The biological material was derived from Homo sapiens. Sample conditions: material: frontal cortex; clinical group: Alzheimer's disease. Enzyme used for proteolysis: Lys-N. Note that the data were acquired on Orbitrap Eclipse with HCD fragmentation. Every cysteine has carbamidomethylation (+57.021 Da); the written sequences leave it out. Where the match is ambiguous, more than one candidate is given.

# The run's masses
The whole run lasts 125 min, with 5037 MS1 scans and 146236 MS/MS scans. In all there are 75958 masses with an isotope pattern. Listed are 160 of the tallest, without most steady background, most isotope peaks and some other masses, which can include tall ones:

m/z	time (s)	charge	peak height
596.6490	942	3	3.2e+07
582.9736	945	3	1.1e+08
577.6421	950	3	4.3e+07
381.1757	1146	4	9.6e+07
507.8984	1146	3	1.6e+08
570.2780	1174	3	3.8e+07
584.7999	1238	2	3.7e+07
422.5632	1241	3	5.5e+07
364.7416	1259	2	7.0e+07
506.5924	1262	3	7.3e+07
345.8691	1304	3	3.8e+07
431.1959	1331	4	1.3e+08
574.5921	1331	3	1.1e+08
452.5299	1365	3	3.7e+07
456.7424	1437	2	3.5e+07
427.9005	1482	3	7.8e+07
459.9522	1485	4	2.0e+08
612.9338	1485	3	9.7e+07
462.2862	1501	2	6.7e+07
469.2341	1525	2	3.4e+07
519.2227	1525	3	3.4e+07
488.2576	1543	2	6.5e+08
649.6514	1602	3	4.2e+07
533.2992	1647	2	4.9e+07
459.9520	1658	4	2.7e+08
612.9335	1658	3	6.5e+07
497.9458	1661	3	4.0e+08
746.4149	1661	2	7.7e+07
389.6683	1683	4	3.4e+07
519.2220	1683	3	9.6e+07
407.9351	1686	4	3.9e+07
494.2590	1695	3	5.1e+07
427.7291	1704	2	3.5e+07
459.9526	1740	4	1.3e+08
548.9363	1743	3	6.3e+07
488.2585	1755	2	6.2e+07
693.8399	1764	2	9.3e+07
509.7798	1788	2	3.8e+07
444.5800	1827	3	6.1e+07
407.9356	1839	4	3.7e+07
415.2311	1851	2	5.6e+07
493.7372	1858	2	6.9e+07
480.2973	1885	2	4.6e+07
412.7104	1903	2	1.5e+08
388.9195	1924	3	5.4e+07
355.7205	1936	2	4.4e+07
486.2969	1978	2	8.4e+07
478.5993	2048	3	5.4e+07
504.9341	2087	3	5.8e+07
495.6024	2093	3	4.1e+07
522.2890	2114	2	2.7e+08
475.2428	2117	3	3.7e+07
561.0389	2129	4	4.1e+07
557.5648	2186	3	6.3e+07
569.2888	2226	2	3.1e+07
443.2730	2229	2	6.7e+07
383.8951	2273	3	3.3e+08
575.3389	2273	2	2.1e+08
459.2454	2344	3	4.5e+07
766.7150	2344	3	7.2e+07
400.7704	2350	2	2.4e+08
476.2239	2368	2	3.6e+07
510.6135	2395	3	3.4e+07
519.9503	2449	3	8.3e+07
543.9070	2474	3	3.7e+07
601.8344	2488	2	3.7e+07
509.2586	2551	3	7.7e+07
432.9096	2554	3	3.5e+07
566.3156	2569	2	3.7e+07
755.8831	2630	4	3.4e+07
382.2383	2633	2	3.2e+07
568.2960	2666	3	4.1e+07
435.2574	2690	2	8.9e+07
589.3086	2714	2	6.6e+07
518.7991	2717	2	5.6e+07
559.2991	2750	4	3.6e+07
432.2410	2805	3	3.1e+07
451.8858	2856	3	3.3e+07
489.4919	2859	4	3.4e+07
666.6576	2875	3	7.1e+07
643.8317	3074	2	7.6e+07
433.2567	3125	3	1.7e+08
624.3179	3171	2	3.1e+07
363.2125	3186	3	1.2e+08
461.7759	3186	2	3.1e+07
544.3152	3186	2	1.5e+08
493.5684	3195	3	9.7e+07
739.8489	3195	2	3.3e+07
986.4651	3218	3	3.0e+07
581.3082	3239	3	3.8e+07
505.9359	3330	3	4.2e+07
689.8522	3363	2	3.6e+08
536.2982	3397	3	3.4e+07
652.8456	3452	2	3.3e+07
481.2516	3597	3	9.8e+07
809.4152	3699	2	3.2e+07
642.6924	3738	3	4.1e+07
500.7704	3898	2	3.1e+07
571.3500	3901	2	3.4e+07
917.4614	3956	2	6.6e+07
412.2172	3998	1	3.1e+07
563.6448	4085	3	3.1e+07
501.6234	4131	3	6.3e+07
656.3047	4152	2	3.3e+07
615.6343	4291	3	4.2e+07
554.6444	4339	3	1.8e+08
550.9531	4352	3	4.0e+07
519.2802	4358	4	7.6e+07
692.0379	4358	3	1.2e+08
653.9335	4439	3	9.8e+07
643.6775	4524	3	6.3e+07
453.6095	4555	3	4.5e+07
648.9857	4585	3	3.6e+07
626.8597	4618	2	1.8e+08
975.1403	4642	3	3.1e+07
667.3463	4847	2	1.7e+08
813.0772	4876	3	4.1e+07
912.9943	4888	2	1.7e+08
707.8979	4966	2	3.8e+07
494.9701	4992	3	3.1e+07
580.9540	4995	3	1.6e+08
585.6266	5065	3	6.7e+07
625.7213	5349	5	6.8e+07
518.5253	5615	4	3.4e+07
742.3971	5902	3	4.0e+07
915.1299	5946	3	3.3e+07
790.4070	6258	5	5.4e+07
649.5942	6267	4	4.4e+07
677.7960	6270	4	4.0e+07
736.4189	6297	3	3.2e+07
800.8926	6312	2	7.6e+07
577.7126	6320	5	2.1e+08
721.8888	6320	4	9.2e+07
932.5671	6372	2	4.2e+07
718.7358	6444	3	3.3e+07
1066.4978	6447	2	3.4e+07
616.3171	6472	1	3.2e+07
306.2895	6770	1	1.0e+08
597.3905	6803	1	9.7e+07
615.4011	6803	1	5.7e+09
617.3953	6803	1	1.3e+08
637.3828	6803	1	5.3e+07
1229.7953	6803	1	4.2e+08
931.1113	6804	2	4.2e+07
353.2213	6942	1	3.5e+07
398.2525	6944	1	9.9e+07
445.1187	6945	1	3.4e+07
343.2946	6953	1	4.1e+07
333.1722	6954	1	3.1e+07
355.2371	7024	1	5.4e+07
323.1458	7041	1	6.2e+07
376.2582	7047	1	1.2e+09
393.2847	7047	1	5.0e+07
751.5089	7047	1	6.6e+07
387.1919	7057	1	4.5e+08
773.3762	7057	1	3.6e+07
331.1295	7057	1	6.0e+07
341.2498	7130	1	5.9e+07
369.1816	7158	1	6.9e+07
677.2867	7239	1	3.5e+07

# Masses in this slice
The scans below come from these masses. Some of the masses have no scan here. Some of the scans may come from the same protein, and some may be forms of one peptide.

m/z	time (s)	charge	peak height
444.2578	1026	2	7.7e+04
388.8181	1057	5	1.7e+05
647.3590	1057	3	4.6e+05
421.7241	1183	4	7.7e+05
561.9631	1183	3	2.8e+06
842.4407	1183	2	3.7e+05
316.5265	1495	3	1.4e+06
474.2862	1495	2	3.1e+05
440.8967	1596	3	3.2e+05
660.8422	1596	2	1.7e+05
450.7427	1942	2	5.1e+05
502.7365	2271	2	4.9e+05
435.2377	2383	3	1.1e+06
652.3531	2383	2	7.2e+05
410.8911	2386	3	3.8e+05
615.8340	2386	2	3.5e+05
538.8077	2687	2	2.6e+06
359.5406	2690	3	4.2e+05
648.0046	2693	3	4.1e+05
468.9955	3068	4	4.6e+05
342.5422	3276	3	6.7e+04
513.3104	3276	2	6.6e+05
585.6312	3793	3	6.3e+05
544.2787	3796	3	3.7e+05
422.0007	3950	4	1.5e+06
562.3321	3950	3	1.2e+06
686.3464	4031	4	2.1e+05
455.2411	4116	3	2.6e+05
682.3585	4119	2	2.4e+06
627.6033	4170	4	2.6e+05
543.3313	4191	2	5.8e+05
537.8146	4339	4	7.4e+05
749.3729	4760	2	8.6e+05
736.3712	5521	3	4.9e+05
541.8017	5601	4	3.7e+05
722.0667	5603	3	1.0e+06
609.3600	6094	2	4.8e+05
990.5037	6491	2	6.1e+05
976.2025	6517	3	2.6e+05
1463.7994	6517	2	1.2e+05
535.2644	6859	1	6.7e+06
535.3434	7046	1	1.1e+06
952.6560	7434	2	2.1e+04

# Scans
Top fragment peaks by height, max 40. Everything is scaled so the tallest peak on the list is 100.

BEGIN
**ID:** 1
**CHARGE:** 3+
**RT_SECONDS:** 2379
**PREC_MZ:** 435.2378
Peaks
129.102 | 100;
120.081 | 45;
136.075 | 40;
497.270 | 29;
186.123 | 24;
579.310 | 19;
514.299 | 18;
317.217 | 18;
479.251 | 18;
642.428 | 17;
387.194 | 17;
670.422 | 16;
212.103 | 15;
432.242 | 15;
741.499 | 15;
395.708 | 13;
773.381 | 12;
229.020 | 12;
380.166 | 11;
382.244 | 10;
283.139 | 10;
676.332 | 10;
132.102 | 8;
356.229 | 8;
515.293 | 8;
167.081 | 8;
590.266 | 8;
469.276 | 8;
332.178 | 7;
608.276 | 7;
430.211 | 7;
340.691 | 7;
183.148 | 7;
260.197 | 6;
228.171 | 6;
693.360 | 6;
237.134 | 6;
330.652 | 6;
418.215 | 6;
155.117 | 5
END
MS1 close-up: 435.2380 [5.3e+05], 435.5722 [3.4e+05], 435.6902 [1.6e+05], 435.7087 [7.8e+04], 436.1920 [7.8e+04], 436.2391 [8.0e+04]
Peak assignments: 132.102 y1 +L, 260.197 y2 +K, 317.217 y3 +G, 432.242 y4 +D, 579.310 y5 +F, 693.360 y6 +N, 395.708 y7(2+) +P, 228.171 b2 +KV, 514.299 b5 +ATN, 676.332 y6-17, 773.381 y7-17, 387.194 y7-17(2+), 382.244 b4-18, 497.270 b5-17, 120.081 imm. F
Possible identities:
1. KVATNPNFDGKL (confidence 0.99)
From: Atlastin-1 (ATL1, Q8WXF7)

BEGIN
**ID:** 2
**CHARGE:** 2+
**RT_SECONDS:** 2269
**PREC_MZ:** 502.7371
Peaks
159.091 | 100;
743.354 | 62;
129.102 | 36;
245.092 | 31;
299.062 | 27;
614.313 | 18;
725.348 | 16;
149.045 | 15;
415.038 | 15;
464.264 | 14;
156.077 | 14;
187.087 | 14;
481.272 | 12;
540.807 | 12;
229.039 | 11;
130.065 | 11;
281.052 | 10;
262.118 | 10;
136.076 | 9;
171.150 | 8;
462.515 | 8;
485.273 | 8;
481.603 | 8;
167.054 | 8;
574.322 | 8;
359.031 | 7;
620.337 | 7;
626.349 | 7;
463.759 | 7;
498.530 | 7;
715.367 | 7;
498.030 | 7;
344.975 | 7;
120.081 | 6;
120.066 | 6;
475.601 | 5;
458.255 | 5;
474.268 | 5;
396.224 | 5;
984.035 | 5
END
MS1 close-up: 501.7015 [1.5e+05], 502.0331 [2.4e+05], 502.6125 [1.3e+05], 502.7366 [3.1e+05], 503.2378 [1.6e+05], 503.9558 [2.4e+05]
Peak assignments: 262.118 y2 +WG, 485.273 b5, 614.313 b6 +E, 743.354 b7 +E, 396.224 b4-18, 725.348 b7-18, 715.367 a7, 159.091 imm. W
Possible identities:
1. KGVEAEEWG (confidence 0.90)
From: a variant or close relative of Dynamin-1-like protein (DNM1L, O00429)

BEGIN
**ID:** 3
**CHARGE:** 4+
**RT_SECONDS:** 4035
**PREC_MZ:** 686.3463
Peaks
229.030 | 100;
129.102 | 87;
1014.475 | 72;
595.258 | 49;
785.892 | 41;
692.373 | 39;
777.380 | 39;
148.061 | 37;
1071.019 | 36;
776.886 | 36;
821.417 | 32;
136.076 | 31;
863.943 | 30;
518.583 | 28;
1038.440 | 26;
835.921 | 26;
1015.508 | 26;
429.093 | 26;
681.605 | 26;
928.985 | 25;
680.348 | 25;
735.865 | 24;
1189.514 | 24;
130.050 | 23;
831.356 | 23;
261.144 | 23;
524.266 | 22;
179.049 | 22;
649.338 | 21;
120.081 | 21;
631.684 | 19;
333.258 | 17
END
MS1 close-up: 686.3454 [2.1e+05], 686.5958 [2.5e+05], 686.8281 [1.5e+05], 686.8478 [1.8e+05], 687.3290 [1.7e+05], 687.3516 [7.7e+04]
Peak assignments: 148.061 y1 +E, 261.144 y2 +L, 649.338 b12(2+), 785.892 b15(2+) +GDT, 524.266 b15(3+), 863.943 b17(2+) +VG, 1014.475 b20(2+) +EGD, 1071.019 b21(2+) +L, 130.050 y1-18, 776.886 b15-18(2+), 777.380 b15-17(2+)
Possible identities:
1. KTGTVKSVHCQAGDTVGEGDLLVELE (confidence 0.90)
From: Propionyl-CoA carboxylase alpha chain, mitochondrial (PCCA, P05165)

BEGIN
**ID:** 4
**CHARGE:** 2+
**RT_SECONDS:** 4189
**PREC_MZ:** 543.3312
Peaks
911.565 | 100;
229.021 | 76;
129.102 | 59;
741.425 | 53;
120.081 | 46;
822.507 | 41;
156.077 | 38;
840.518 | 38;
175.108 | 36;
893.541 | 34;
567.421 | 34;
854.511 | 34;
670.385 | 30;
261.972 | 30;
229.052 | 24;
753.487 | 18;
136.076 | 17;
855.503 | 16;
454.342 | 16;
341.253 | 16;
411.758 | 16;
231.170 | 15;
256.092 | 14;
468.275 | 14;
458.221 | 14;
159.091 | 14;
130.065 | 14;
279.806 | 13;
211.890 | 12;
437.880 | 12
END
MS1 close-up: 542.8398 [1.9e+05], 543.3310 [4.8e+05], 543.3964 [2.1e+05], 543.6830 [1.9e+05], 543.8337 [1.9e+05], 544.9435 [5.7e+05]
Peak assignments: 175.108 y2 +VG, 341.253 b3 +KLV, 454.342 b4 +L, 567.421 b5 +L, 753.487 b7 +GE, 840.518 b8 +S, 911.565 b9 +A, 822.507 b8-18, 411.758 b8-18(2+), 893.541 b9-18
Possible identities:
1. KLVLLGESAVG (confidence 0.99)
From: Ras-related protein Rab-5B (RAB5B, P61020) (or a close relative)

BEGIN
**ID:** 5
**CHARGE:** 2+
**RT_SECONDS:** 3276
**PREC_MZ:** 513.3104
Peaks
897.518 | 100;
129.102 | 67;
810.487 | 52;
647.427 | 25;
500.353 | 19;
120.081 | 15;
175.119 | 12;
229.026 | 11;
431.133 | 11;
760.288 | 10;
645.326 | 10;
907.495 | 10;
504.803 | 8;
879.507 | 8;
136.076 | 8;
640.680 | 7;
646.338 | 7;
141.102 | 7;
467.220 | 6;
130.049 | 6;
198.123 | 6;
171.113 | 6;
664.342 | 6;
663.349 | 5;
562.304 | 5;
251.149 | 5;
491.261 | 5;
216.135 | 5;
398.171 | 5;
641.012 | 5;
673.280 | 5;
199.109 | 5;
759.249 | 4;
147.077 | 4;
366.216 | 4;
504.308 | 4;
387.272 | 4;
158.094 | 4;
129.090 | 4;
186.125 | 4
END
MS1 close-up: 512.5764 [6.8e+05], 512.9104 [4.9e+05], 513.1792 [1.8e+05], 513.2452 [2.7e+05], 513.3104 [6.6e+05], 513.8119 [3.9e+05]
Peak assignments: 175.119 y1 +R, 387.272 y3 +IV, 500.353 y4 +L, 647.427 y5 +F, 810.487 y6 +Y, 897.518 y7 +S, 216.135 b2 +KS, 158.094 y1-17, 879.507 y7-18, 198.123 b2-18, 199.109 b2-17, 504.308 parent-18(2+), 504.803 parent-17(2+), 398.171 int SYF, 120.081 imm. F, 136.076 imm. Y
Possible identities:
1. KSYFLIVR (confidence 0.99)
From: Dynamin-1-like protein (DNM1L, O00429)

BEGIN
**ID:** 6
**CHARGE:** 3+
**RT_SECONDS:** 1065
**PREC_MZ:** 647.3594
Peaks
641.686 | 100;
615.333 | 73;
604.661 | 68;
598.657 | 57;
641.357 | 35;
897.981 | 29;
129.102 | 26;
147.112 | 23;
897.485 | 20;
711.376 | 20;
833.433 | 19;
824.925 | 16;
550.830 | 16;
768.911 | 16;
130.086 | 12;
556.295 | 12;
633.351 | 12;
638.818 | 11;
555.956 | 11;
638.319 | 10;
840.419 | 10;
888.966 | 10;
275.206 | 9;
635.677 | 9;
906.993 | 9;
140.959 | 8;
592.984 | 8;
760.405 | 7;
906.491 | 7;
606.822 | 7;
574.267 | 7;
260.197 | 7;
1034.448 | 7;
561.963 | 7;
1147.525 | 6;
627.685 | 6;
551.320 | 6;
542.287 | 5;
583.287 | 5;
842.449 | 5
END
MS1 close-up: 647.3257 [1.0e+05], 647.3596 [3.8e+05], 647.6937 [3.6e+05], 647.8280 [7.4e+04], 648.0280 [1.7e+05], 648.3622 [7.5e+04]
Peak assignments: 147.112 y1 +K, 275.206 y2 +K, 550.830 y9(2+), 906.491 y15(2+), 604.661 y15(3+), 711.376 b6, 840.419 b7 +E, 633.351 b10(2+) +RRI, 768.911 b13(2+) +AAE, 833.433 b14(2+) +E, 897.485 b15(2+) +K, 129.102 y1-18, 130.086 y1-17, 897.981 y15-17(2+), 760.405 b13-17(2+), 824.925 b14-17(2+), 888.966 b15-17(2+), 641.357 parent-18(3+), 641.686 parent-17(3+), 906.993 y15(2+) M+1
Possible identities:
1. KPRAEEERRIAAEEKK (confidence 0.90)
From: ATP synthase F(0) complex subunit e, mitochondrial (ATP5ME, P56385)

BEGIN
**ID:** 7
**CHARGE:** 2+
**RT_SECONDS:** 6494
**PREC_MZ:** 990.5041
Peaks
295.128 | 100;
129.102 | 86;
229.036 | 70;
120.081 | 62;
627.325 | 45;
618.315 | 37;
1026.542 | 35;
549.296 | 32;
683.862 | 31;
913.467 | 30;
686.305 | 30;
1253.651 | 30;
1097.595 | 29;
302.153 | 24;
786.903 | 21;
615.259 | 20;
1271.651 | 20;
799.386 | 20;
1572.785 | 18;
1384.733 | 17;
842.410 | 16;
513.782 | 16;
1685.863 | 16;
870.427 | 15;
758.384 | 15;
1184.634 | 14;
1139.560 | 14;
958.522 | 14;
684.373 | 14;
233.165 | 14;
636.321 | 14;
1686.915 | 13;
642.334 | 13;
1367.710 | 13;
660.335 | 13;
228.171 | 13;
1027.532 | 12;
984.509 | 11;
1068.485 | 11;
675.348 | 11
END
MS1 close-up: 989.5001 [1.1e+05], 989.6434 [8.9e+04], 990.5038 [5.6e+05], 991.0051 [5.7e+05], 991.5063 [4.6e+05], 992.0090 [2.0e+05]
Peak assignments: 295.128 y2 +FE, 228.171 b2 +KV, 642.334 b6, 842.410 b8 +AE, 913.467 b9 +A, 1026.542 b10 +L, 513.782 b10(2+), 1097.595 b11 +A, 549.296 b11(2+), 1184.634 b12 +S, 1271.651 b13 +S, 636.321 b13(2+), 1384.733 b14 +L, 758.384 b15(2+) +M, 1572.785 b16 +G, 786.903 b16(2+), 1685.863 b17 +L, 1253.651 b13-18, 627.325 b13-18(2+), 1367.710 b14-17, 683.862 b14-18(2+), 302.153 int LMG, 615.259 int PSTEAE, 120.081 imm. F
Possible identities:
1. KVPSTEAEALASSLMGLFE (confidence 0.99)
From: Rab GDP dissociation inhibitor beta (GDI2, P50395)

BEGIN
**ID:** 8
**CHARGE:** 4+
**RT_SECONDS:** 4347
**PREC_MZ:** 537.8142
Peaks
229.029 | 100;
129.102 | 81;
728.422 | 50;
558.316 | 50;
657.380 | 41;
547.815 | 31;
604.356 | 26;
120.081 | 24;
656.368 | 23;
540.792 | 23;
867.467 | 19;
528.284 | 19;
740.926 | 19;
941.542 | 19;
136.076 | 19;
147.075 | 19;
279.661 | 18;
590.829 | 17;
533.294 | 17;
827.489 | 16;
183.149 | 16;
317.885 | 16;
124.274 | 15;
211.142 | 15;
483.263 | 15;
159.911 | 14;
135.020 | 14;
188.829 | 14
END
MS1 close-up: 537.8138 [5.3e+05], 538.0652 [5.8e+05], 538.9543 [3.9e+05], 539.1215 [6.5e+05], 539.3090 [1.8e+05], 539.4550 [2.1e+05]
Peak assignments: 558.316 y4, 279.661 y4(2+), 657.380 y5 +V, 728.422 y6 +A, 827.489 y7 +V, 941.542 y8 +N, 547.815 b11(2+), 604.356 b12(2+) +I, 211.142 b2-17, 120.081 imm. F
Possible identities:
1. KVLDAVRGSPAINVAVHVFR (confidence 0.90)
From: Transthyretin (TTR, P02766)

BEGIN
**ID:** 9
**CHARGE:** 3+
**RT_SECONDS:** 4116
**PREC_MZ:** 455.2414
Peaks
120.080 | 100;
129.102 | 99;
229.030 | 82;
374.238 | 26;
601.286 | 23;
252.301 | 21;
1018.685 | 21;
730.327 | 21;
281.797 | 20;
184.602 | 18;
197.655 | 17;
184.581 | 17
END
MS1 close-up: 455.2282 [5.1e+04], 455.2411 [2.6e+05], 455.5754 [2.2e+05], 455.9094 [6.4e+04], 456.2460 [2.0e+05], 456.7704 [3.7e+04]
Peak assignments: 374.238 y3 +KNL, 601.286 b5, 730.327 b6 +E, 120.080 imm. F
Possible identities:
1. KEIDDEFIKNL (confidence 0.90)
From: Atlastin-1 (ATL1, Q8WXF7)

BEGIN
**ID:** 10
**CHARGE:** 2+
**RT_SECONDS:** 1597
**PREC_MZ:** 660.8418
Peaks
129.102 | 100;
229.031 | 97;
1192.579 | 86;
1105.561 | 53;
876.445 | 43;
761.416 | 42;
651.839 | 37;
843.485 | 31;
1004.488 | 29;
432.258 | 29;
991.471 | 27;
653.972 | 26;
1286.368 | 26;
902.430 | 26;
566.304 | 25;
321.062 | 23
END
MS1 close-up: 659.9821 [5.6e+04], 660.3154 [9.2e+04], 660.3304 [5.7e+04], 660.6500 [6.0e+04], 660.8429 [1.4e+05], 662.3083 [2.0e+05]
Peak assignments: 432.258 y4, 761.416 y7 +LSE, 876.445 y8 +D, 1004.488 y9 +Q, 1105.561 y10 +T, 1192.579 y11 +S, 651.839 parent-18(2+)
Possible identities:
1. KSTQDLSEGISR (confidence 0.99)
From: A-kinase anchor protein 5 (AKAP5, P24588)

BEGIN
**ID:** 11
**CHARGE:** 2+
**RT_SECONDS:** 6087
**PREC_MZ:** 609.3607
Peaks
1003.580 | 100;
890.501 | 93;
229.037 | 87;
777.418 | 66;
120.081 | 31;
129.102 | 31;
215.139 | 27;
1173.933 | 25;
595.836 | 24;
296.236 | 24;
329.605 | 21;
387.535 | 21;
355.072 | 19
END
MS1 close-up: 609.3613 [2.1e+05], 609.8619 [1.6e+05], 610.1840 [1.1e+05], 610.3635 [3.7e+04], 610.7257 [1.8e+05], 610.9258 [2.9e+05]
Peak assignments: 215.139 y2 +VP, 777.418 b7, 890.501 b8 +L, 1003.580 b9 +L, 120.081 imm. F
Possible identities:
1. KFVSISDLLVP (confidence 0.90)
From: Rab GDP dissociation inhibitor beta (GDI2, P50395)

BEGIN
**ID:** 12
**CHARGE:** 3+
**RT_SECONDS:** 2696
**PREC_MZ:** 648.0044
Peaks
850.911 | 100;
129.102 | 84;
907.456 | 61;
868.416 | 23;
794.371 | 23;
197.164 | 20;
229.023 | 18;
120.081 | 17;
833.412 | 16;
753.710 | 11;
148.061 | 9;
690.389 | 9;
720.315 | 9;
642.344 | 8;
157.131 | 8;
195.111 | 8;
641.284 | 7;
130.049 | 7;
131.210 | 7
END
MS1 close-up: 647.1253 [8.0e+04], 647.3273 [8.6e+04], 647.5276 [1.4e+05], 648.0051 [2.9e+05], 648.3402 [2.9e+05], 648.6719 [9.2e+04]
Peak assignments: 148.061 y1 +E, 868.416 y7, 794.371 y13(2+), 850.911 y14(2+) +L, 907.456 y15(2+) +I, 130.049 y1-18, 120.081 imm. F
Possible identities:
1. KILYARDVDQRSTTFE (confidence 0.90)
From: COP9 signalosome complex subunit 1 (GPS1, Q13098)

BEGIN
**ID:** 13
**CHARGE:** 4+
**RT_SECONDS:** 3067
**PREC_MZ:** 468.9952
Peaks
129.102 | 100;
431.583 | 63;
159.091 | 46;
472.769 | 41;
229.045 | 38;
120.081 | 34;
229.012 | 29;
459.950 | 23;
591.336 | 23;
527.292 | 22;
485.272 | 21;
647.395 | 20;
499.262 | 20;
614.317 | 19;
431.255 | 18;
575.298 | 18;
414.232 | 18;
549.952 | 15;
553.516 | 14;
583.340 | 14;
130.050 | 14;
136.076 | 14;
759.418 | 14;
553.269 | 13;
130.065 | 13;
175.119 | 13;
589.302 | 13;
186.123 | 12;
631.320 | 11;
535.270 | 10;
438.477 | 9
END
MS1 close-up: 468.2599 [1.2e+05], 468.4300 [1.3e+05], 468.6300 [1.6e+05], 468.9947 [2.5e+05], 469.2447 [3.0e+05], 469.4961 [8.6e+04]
Peak assignments: 499.262 y4, 759.418 y6 +FL, 472.769 y8(2+) +GK, 186.123 b2 +KG, 414.232 b4 +VE, 485.272 b5 +A, 614.317 b6 +E, 631.320 b11(2+), 120.081 imm. F, 159.091 imm. W
Possible identities:
1. KGVEAEEWGKFLHTKN (confidence 0.99)
From: a variant or close relative of Dynamin-1-like protein (DNM1L, O00429)

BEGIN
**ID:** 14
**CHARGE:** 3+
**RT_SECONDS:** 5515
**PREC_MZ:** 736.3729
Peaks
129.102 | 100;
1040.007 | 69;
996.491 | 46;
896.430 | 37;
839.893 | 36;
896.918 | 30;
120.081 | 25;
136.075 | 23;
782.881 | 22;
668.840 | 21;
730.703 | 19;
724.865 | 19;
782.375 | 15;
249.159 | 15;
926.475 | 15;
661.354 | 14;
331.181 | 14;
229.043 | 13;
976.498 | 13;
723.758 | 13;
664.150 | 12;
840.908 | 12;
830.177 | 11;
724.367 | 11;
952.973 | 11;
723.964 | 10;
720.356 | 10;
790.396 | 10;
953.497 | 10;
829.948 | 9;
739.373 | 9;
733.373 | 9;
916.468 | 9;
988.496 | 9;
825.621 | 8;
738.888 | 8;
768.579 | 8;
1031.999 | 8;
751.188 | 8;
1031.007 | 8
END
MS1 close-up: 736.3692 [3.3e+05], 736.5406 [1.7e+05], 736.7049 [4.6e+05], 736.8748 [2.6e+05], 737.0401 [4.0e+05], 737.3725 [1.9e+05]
Peak assignments: 661.354 y5, 331.181 y5(2+), 724.865 y12(2+), 782.375 y13(2+) +D, 839.893 y14(2+) +D, 896.430 y15(2+) +L, 952.973 y16(2+) +L, 996.491 y17(2+) +S, 1040.007 y18(2+) +S, 1031.007 y18-18(2+), 730.703 parent-17(3+), 782.881 y13(2+) M+1
Possible identities:
1. KSSLLDDLLTESEDMAQRR (confidence 0.90)
From: Dynamin-1-like protein (DNM1L, O00429)

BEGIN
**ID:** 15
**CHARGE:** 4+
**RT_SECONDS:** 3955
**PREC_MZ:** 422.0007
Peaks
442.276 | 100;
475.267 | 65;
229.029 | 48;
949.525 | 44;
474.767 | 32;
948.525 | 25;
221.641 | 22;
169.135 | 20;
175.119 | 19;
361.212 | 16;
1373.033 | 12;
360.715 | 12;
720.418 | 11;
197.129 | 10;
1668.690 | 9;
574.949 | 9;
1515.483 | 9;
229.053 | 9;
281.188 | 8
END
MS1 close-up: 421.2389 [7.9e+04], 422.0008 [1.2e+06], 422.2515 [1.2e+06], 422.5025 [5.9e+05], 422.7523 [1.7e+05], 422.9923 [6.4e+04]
Peak assignments: 175.119 y1 +R, 442.276 y4 +PVA, 221.641 y4(2+), 720.418 b7, 360.715 b7(2+), 948.525 b9 +LD, 474.767 b9(2+), 169.135 int VP-28, 197.129 int VP
Possible identities:
1. KGHAVNLLDVPVPVAR (confidence 0.90)
From: Dynamin-1-like protein (DNM1L, O00429)

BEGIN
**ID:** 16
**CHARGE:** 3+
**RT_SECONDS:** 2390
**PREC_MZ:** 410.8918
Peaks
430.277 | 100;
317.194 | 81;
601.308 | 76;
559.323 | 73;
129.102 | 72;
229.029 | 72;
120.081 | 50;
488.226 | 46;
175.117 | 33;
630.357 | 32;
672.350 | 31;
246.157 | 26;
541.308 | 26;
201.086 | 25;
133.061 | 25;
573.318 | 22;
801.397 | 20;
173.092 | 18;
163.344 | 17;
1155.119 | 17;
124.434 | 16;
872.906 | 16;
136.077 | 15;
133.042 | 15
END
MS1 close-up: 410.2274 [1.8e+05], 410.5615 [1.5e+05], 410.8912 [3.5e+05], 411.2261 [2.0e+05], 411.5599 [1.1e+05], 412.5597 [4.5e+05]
Peak assignments: 175.117 y1 +R, 246.157 y2 +A, 317.194 y3 +A, 430.277 y4 +L, 559.323 y5 +E, 630.357 y6 +A, 488.226 b5, 601.308 b6 +L, 672.350 b7 +A, 801.397 b8 +E, 541.308 y5-18, 573.318 a6, 173.092 int AE-28, 201.086 int AE, 133.042 imm. C(cam)
Possible identities:
1. KCAAGLAELAAR (confidence 0.99)
From: COP9 signalosome complex subunit 1 (GPS1, Q13098)

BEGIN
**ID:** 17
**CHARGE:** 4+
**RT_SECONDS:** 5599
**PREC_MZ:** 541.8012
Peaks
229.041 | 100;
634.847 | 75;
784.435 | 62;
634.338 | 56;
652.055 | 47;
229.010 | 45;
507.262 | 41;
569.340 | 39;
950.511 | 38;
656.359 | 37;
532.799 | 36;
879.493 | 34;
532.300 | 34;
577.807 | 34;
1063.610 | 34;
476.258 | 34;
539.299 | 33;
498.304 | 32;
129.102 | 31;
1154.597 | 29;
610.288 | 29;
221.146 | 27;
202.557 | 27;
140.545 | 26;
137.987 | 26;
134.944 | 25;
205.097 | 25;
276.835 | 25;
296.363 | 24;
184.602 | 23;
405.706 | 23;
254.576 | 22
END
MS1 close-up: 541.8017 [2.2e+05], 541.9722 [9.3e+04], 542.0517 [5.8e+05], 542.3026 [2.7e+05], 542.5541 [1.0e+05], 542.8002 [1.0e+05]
Peak assignments: 205.097 y1 +W, 1154.597 y9, 577.807 y9(2+), 634.338 y10(2+) +I, 221.146 b4(2+), 498.304 b5 +G, 569.340 b6 +A, 784.435 b8 +SQ, 879.493 b9-18, 1063.610 b11-18, 532.799 b11-17(2+)
Possible identities:
1. KALQGASQIIAEIRETHLW (confidence 0.90)
From: Dynamin-1-like protein (DNM1L, O00429)

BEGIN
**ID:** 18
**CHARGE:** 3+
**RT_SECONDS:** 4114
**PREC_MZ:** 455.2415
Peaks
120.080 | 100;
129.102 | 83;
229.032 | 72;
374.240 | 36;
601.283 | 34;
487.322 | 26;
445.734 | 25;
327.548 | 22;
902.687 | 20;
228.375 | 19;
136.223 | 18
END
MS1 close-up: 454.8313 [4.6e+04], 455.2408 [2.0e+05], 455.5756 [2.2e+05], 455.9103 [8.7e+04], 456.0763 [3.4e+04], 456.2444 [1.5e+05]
Peak assignments: 374.240 y3 +KNL, 487.322 y4 +I, 601.283 b5, 120.080 imm. F
Possible identities:
1. KEIDDEFIKNL (confidence 0.90)
From: Atlastin-1 (ATL1, Q8WXF7)

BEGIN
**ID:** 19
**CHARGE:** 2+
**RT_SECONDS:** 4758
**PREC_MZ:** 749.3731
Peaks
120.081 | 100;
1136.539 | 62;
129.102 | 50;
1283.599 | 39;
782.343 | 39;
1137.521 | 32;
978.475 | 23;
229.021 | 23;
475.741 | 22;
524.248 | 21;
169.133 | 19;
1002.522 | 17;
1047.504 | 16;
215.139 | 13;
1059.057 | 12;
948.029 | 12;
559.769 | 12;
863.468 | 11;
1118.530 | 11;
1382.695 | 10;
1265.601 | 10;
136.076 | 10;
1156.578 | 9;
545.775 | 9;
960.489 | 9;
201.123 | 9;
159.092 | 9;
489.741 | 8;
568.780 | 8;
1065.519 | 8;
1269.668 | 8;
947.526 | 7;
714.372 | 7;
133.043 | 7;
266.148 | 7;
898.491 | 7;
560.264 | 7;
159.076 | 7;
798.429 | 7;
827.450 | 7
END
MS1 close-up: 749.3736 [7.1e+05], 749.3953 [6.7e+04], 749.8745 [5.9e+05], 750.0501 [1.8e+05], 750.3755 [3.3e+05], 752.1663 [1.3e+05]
Peak assignments: 215.139 y2 +VP, 782.343 b7, 978.475 b9 +PV, 489.741 b9(2+), 1065.519 b10 +S, 1136.539 b11 +A, 568.780 b11(2+), 1283.599 b12 +F, 1382.695 b13 +V, 1047.504 b10-18, 524.248 b10-18(2+), 1118.530 b11-18, 559.769 b11-18(2+), 560.264 b11-17(2+), 1265.601 b12-18, 159.076 int AS, 120.081 imm. F, 133.043 imm. C(cam)
Possible identities:
1. KSFTASCPVSAFVP (confidence 0.90)
From: Oxaloacetate tautomerase FAHD1, mitochondrial (FAHD1, Q6P587)

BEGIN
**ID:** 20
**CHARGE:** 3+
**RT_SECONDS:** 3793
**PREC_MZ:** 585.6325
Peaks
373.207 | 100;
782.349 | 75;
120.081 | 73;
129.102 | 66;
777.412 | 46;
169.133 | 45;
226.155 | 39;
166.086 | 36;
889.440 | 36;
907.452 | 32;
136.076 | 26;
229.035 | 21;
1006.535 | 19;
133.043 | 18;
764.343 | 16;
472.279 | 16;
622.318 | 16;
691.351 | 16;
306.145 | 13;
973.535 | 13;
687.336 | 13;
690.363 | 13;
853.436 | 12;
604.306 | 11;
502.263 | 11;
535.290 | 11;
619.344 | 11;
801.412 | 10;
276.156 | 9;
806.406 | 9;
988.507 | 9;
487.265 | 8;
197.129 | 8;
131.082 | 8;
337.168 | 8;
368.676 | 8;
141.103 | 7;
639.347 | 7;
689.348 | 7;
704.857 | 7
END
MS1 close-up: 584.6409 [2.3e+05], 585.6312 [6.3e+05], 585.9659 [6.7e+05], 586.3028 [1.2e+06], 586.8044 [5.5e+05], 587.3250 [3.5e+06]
Peak assignments: 276.156 y2 +KE, 373.207 y3 +P, 472.279 y4 +V, 619.344 y5 +F, 777.412 y7 +SA, 973.535 y9 +PV, 487.265 y9(2+), 535.290 b5, 622.318 b6 +S, 782.349 b7 +C, 604.306 b6-18, 764.343 b7-18, 169.133 int PV-28, 197.129 int PV, 226.155 int PK, 306.145 int SAF, 502.263 int PVSAF, 120.081 imm. F, 133.043 imm. C(cam)
Possible identities:
1. KSFTASCPVSAFVPKE (confidence 0.99)
From: Oxaloacetate tautomerase FAHD1, mitochondrial (FAHD1, Q6P587)

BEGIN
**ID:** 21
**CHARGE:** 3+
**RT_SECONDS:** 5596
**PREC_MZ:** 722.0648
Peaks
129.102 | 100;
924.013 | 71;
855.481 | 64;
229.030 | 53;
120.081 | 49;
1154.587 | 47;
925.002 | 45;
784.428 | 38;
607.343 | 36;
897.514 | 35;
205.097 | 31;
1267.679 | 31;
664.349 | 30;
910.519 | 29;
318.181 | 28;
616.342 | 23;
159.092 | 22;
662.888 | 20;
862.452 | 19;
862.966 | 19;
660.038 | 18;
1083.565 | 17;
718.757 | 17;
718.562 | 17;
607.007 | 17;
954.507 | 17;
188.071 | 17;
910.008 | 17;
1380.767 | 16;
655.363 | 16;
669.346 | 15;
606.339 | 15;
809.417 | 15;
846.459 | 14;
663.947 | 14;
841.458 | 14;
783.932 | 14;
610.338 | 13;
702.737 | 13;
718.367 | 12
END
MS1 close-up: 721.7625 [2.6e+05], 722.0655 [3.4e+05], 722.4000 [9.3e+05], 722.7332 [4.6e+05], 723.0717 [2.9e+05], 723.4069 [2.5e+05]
Same neutral mass as scan 17, in a different charge state and at about the same time. The peaks in common include that scan's b8, y1 and y9.
Peak assignments: 205.097 y1 +W, 318.181 y2 +L, 954.507 y7, 1083.565 y8 +E, 1154.587 y9 +A, 1267.679 y10 +I, 1380.767 y11 +I, 862.452 y15(2+), 784.428 b8, 897.514 b9 +I, 855.481 b16(2+), 924.013 b17(2+) +H, 846.459 b16-18(2+), 159.092 imm. W
Possible identities:
1. KALQGASQIIAEIRETHLW (confidence 0.99)
From: Dynamin-1-like protein (DNM1L, O00429)

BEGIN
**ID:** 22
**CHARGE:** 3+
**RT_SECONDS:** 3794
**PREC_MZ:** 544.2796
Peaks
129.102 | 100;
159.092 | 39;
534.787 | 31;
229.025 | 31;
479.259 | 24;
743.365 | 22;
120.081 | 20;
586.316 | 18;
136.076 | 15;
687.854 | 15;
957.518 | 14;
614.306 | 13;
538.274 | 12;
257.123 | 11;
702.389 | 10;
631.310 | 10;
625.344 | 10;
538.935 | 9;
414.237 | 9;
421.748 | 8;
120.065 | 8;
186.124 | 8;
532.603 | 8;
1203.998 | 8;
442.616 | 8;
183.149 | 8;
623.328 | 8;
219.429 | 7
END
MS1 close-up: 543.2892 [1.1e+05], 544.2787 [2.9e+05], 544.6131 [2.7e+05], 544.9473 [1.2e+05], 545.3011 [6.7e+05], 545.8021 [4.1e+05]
Against scan 13, this peptide measures about 242.13 Da lighter. Shared peaks include that scan's b2, b4, b6 and b11(2+). Moved by the same mass: scan 13's y4 to 257.123 (y2 here).
Peak assignments: 120.065 y1 +T, 257.123 y2 +H, 702.389 y6, 186.124 b2 +KG, 414.237 b4 +VE, 614.306 b6 +AE, 743.365 b7 +E, 631.310 b11(2+), 687.854 b12(2+) +L, 586.316 a6, 538.274 parent-18(3+), 120.081 imm. F, 159.092 imm. W
Possible identities:
1. KGVEAEEWGKFLHT (confidence 0.99)
From: a variant or close relative of Dynamin-1-like protein (DNM1L, O00429)

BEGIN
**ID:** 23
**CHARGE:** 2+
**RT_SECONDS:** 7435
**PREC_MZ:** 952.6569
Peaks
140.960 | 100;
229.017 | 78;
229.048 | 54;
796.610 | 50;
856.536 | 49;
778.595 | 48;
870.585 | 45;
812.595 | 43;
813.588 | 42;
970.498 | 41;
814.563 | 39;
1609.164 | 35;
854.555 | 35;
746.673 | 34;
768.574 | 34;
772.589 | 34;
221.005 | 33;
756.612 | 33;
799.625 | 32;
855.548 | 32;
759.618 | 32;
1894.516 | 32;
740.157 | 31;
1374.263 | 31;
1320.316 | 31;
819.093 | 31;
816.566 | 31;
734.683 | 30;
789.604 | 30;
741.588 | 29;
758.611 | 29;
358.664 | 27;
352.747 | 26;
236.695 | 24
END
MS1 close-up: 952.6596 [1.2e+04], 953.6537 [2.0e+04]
Peak assignments: no assignments
Possible identities: no reliable match

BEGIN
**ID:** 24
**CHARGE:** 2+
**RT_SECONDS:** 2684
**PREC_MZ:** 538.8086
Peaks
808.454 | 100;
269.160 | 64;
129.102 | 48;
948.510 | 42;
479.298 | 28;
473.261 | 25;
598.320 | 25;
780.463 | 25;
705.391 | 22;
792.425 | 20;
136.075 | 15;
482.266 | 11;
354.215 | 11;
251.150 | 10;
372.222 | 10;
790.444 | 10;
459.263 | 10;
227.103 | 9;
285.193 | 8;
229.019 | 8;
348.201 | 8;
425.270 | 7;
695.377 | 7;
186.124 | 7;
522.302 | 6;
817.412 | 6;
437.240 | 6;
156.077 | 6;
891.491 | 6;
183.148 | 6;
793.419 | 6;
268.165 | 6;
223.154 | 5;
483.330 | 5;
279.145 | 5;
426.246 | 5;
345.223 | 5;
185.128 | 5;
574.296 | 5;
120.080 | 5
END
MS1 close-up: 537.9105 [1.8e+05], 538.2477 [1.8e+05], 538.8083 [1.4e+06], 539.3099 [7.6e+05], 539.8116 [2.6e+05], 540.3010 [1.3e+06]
Peak assignments: 269.160 y2 +HL, 479.298 y4 +PI, 705.391 y6 +PE, 792.425 y7 +S, 891.491 y8 +V, 948.510 y9 +G, 186.124 b2 +KG, 285.193 b3 +V, 372.222 b4 +S, 598.320 b6 +PE, 695.377 b7 +P, 808.454 b8 +I, 473.261 b9(2+) +H, 251.150 y2-18, 437.240 y8-18(2+), 268.165 b3-17, 354.215 b4-18, 790.444 b8-18, 780.463 a8, 227.103 int PE, 348.201 int PIH, 574.296 int PEPIH
Possible identities:
1. KGVSPEPIHL (confidence 0.99)
From: Dynamin-1-like protein (DNM1L, O00429)

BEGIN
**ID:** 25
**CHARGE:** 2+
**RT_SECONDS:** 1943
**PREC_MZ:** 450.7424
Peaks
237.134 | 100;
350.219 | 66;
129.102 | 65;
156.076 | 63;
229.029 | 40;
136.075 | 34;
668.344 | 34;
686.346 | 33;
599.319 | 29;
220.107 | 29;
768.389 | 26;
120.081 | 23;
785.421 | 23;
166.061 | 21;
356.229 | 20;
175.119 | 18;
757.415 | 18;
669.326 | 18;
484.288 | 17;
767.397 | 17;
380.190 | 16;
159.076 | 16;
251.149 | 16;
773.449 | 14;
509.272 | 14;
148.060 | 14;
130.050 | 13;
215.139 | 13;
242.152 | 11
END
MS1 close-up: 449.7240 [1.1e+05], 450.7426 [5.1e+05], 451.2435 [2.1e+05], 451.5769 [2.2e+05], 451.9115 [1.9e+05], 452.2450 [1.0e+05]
Peak assignments: 215.139 y2 +VP, 356.229 b3 +KNI, 484.288 b4 +Q, 599.319 b5 +D, 686.346 b6 +S, 785.421 b7 +V, 668.344 b6-18, 669.326 b6-17, 767.397 b7-18, 768.389 b7-17
Possible identities:
1. KNIQDSVP (confidence 0.99)
From: Dynamin-1-like protein (DNM1L, O00429)

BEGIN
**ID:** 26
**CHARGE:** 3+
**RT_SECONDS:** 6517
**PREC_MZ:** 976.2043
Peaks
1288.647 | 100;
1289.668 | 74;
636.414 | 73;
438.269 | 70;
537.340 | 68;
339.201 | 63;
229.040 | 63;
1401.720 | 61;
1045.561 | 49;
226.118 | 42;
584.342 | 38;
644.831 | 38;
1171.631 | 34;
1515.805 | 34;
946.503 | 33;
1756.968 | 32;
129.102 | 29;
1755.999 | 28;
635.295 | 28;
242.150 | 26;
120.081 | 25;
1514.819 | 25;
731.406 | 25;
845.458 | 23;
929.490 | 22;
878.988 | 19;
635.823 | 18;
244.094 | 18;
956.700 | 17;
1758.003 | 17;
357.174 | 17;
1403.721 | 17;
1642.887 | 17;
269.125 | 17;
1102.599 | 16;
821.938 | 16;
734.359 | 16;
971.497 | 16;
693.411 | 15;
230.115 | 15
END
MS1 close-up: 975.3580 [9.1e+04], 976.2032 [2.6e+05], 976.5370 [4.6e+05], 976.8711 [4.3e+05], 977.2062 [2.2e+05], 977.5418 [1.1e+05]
Peak assignments: 635.295 y7, 734.359 y8 +V, 1171.631 y12, 584.342 b5, 731.406 b6 +F, 845.458 b7 +N, 946.503 b8 +T, 1045.561 b9 +V, 1102.599 b10 +G, 1288.647 b12 +AD, 644.831 b12(2+), 1401.720 b13 +I, 1514.819 b14 +I, 1642.887 b15 +Q, 821.938 b15(2+), 1755.999 b16 +L, 929.490 b8-17, 635.823 b12-18(2+), 226.118 int PQ, 230.115 int TQ, 242.150 int LQ, 244.094 int QD, 339.201 int QLP, 357.174 int LQD, 438.269 int PQIV, 537.340 int PQIVV, 120.081 imm. F
Possible identities:
1. KLQDVFNTVGADIIQLPQIVVVGTQSSG (confidence 0.90)
From: Dynamin-1-like protein (DNM1L, O00429)

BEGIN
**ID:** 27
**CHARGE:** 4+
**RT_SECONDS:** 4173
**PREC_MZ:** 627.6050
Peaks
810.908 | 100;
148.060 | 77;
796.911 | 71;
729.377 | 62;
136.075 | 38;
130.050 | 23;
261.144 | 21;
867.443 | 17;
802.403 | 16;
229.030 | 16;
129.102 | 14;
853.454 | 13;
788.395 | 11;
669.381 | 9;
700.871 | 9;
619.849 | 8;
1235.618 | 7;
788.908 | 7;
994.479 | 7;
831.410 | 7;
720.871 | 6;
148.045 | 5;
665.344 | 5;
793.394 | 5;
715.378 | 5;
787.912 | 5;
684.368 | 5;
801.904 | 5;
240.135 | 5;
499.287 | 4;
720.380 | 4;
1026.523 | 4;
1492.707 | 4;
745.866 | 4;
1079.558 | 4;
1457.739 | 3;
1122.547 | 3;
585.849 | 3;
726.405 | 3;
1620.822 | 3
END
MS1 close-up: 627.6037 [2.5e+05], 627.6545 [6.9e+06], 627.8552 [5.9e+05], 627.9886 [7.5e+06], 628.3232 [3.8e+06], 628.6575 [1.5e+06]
Peak assignments: 802.403 y8, 499.287 b4, 619.849 b11(2+), 669.381 b12(2+) +V, 726.405 y15-18(2+), 240.135 b2-18
Possible identities:
1. KELQRQASPSIVIALAGNKADLAN (confidence 0.60)
From: Ras-related protein Rab-5B (RAB5B, P61020), if the peptide is right

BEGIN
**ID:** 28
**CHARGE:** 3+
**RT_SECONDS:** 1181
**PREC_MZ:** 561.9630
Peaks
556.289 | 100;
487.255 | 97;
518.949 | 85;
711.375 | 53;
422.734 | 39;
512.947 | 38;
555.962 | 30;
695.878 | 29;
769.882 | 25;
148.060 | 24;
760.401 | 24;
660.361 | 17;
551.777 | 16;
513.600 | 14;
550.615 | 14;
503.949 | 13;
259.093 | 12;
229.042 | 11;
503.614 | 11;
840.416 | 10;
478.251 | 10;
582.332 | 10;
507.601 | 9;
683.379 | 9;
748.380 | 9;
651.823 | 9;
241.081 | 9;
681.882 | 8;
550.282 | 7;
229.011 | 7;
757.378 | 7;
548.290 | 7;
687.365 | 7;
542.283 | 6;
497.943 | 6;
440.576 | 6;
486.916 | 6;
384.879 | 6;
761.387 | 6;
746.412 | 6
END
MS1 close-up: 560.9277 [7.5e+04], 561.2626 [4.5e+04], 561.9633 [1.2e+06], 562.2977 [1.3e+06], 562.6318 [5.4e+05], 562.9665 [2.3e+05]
Against scan 6, this peptide measures about 256.19 Da lighter. Shared peaks include that scan's b6 and b7. Moved by the same mass, divided by the ion's charge: that scan's y9(2+) to 422.734 (y7(2+) here).
Peak assignments: 148.060 y1 +E, 422.734 y7(2+), 487.255 y8(2+) +E, 551.777 y9(2+) +E, 486.916 y12(3+) +RAE, 582.332 b5, 711.375 b6 +E, 840.416 b7 +E, 259.093 y2-18, 478.251 y8-18(2+), 769.882 y13-17(2+), 660.361 b11-17(2+), 695.878 b12-17(2+), 760.401 b13-17(2+), 683.379 a6, 555.962 parent-18(3+), 556.289 parent-17(3+)
Possible identities:
1. KPRAEEERRIAAEE (confidence 0.90)
From: ATP synthase F(0) complex subunit e, mitochondrial (ATP5ME, P56385)

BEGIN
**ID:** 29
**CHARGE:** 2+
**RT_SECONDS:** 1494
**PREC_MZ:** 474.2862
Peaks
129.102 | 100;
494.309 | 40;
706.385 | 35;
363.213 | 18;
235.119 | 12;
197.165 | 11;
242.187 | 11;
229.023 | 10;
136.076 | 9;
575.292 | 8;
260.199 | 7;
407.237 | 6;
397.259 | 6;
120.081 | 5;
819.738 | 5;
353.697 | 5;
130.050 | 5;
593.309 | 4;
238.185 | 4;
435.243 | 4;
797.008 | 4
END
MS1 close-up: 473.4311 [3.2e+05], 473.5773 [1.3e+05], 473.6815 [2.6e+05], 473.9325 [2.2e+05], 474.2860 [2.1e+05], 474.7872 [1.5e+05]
Peak assignments: 260.199 y2 +KL, 397.259 y3 +H, 494.309 y4 +P, 706.385 y6 +PD, 353.697 y6(2+), 242.187 b2 +KI, 363.213 int PHK, 575.292 int PDPHK
Possible identities:
1. KIPDPHKL (confidence 0.95)
From: Oxaloacetate tautomerase FAHD1, mitochondrial (FAHD1, Q6P587)

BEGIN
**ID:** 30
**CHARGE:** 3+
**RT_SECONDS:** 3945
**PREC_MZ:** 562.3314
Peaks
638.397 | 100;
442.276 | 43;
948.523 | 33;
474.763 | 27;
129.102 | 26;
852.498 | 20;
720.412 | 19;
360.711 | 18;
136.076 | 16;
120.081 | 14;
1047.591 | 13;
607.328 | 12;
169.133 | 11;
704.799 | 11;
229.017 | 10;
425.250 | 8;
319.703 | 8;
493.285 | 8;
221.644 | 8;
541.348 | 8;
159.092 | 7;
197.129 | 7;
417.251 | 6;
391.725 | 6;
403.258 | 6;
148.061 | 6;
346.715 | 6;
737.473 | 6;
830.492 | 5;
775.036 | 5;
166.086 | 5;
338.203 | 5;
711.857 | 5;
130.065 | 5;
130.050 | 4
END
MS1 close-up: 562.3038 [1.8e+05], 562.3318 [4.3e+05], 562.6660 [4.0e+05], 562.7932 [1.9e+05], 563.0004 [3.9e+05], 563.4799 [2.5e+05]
Same neutral mass as scan 15, in a different charge state and at about the same time. The peaks in common include that scan's b7, b7(2+), b9, b9(2+), y4 and y4(2+).
Peak assignments: 442.276 y4, 221.644 y4(2+), 541.348 y5 +V, 638.397 y6 +P, 319.703 y6(2+), 737.473 y7 +V, 852.498 y8 +D, 493.285 b5, 607.328 b6 +N, 720.412 b7 +L, 360.711 b7(2+), 417.251 b8(2+) +L, 948.523 b9 +D, 474.763 b9(2+), 1047.591 b10 +V, 425.250 y4-17, 169.133 int VP-28, 197.129 int VP
Possible identities:
1. KGHAVNLLDVPVPVAR (confidence 0.99)
From: Dynamin-1-like protein (DNM1L, O00429)

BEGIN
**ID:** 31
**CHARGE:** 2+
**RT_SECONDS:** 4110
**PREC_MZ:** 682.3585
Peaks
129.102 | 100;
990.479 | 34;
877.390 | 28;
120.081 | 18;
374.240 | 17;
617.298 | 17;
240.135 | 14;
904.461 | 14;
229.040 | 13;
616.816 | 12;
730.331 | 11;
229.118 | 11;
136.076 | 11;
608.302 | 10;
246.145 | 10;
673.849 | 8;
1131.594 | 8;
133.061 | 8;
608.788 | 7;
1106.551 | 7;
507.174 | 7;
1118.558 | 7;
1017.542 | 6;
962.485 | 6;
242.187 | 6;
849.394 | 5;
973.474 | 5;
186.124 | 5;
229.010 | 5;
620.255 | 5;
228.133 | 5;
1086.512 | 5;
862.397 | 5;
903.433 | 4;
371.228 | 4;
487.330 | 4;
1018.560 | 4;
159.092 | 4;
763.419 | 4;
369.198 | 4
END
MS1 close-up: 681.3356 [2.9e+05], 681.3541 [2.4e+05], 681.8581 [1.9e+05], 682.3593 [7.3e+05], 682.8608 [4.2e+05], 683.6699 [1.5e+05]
Peak assignments: 246.145 y2 +NL, 374.240 y3 +K, 487.330 y4 +I, 1106.551 y9, 371.228 b3 +KEI, 730.331 b6 +DDE, 877.390 b7 +F, 990.479 b8 +I, 1118.558 b9 +K, 616.816 b10(2+) +N, 228.133 y2-18, 229.118 y2-17, 240.135 b2-18, 608.302 b10-17(2+), 849.394 a7, 962.485 a8, 673.849 parent-17(2+), 242.187 int IK, 507.174 int DDEF, 120.081 imm. F
Possible identities:
1. KEIDDEFIKNL (confidence 0.99)
From: Atlastin-1 (ATL1, Q8WXF7)

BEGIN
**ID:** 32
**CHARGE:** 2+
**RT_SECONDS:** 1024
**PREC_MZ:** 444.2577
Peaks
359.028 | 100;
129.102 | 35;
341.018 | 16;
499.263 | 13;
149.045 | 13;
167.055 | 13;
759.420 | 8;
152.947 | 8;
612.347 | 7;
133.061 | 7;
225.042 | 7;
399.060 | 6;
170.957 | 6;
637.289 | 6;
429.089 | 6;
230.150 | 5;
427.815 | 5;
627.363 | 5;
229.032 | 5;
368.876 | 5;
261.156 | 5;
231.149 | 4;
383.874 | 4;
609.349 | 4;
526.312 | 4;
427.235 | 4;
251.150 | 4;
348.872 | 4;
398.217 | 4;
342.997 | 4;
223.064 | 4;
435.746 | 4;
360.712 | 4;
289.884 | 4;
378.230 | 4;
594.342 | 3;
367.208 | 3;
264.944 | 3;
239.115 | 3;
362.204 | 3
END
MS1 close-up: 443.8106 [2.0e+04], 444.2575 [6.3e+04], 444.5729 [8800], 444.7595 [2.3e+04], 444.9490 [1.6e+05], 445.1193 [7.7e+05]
Peak assignments: 133.061 y1 +N, 261.156 y2 +K, 362.204 y3 +T, 499.263 y4 +H, 612.347 y5 +L, 759.420 y6 +F, 526.312 b4, 627.363 b5 +T, 378.230 b6(2+) +K, 594.342 y5-18, 609.349 b5-18, 435.746 parent-17(2+)
Possible identities:
1. KFLHTKN (confidence 0.99)
From: Dynamin-1-like protein (DNM1L, O00429)

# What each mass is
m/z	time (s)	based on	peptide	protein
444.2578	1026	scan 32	KFLHTKN	DNM1L
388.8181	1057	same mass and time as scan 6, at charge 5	KPRAEEERRIAAEEKK	ATP5ME
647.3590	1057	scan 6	KPRAEEERRIAAEEKK	ATP5ME
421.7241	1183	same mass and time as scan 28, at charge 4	KPRAEEERRIAAEE	ATP5ME
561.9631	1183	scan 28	KPRAEEERRIAAEE	ATP5ME
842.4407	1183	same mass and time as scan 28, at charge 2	KPRAEEERRIAAEE	ATP5ME
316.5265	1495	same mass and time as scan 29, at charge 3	KIPDPHKL	FAHD1
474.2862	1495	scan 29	KIPDPHKL	FAHD1
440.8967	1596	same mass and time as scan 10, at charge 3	KSTQDLSEGISR	AKAP5
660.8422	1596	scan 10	KSTQDLSEGISR	AKAP5
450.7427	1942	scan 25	KNIQDSVP	DNM1L
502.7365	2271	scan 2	KGVEAEEWG	a variant or close relative of DNM1L
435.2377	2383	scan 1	KVATNPNFDGKL	ATL1
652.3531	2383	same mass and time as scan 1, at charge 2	KVATNPNFDGKL	ATL1
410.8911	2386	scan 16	KCAAGLAELAAR	GPS1
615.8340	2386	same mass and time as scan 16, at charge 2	KCAAGLAELAAR	GPS1
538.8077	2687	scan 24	KGVSPEPIHL	DNM1L
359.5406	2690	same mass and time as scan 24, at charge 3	KGVSPEPIHL	DNM1L
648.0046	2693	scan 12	KILYARDVDQRSTTFE	GPS1
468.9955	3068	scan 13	KGVEAEEWGKFLHTKN	a variant or close relative of DNM1L
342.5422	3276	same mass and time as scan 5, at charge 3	KSYFLIVR	DNM1L
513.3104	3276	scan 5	KSYFLIVR	DNM1L
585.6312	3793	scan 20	KSFTASCPVSAFVPKE	FAHD1
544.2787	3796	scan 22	KGVEAEEWGKFLHT	a variant or close relative of DNM1L
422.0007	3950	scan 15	KGHAVNLLDVPVPVAR	DNM1L
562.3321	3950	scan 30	KGHAVNLLDVPVPVAR	DNM1L
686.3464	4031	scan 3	KTGTVKSVHCQAGDTVGEGDLLVELE	PCCA
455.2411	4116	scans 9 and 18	KEIDDEFIKNL	ATL1
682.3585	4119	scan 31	KEIDDEFIKNL	ATL1
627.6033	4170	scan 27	KELQRQASPSIVIALAGNKADLAN (uncertain)	RAB5B, if the peptide is right
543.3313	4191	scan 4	KLVLLGESAVG	RAB5B (or a close relative)
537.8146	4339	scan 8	KVLDAVRGSPAINVAVHVFR	TTR
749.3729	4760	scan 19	KSFTASCPVSAFVP	FAHD1
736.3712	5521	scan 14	KSSLLDDLLTESEDMAQRR	DNM1L
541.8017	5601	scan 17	KALQGASQIIAEIRETHLW	DNM1L
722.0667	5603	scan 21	KALQGASQIIAEIRETHLW	DNM1L
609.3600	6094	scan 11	KFVSISDLLVP	GDI2
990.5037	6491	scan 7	KVPSTEAEALASSLMGLFE	GDI2
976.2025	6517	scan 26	KLQDVFNTVGADIIQLPQIVVVGTQSSG	DNM1L
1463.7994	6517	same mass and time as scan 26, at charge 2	KLQDVFNTVGADIIQLPQIVVVGTQSSG	DNM1L
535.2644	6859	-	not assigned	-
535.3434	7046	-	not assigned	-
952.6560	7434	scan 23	not assigned	-

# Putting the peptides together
- Scans 1, 9, 18 and 31: 2 peptides of Atlastin-1 (ATL1, Q8WXF7). These scans cover residues 275-297 of its 558 residues.
- Scans 2, 5, 13, 14, 15, 17, 21, 22, 24, 25, 26, 30 and 32: 11 peptides of Dynamin-1-like protein (DNM1L, O00429) or of its close relatives.
- Scans 6 and 28: 2 peptides of ATP synthase F(0) complex subunit e, mitochondrial (ATP5ME, P56385). These scans cover residues 34-49 of its 69 residues.
- Scans 7 and 11: 2 peptides of Rab GDP dissociation inhibitor beta (GDI2, P50395). These scans cover residues 118-136 and 379-389 of its 445 residues.
- Scans 12 and 16: 2 peptides of COP9 signalosome complex subunit 1 (GPS1, Q13098). These scans cover residues 250-261 and 422-437 of its 491 residues.
- Scans 19, 20 and 29: 3 peptides of Oxaloacetate tautomerase FAHD1, mitochondrial (FAHD1, Q6P587). These scans cover residues 120-143 of its 221 residues.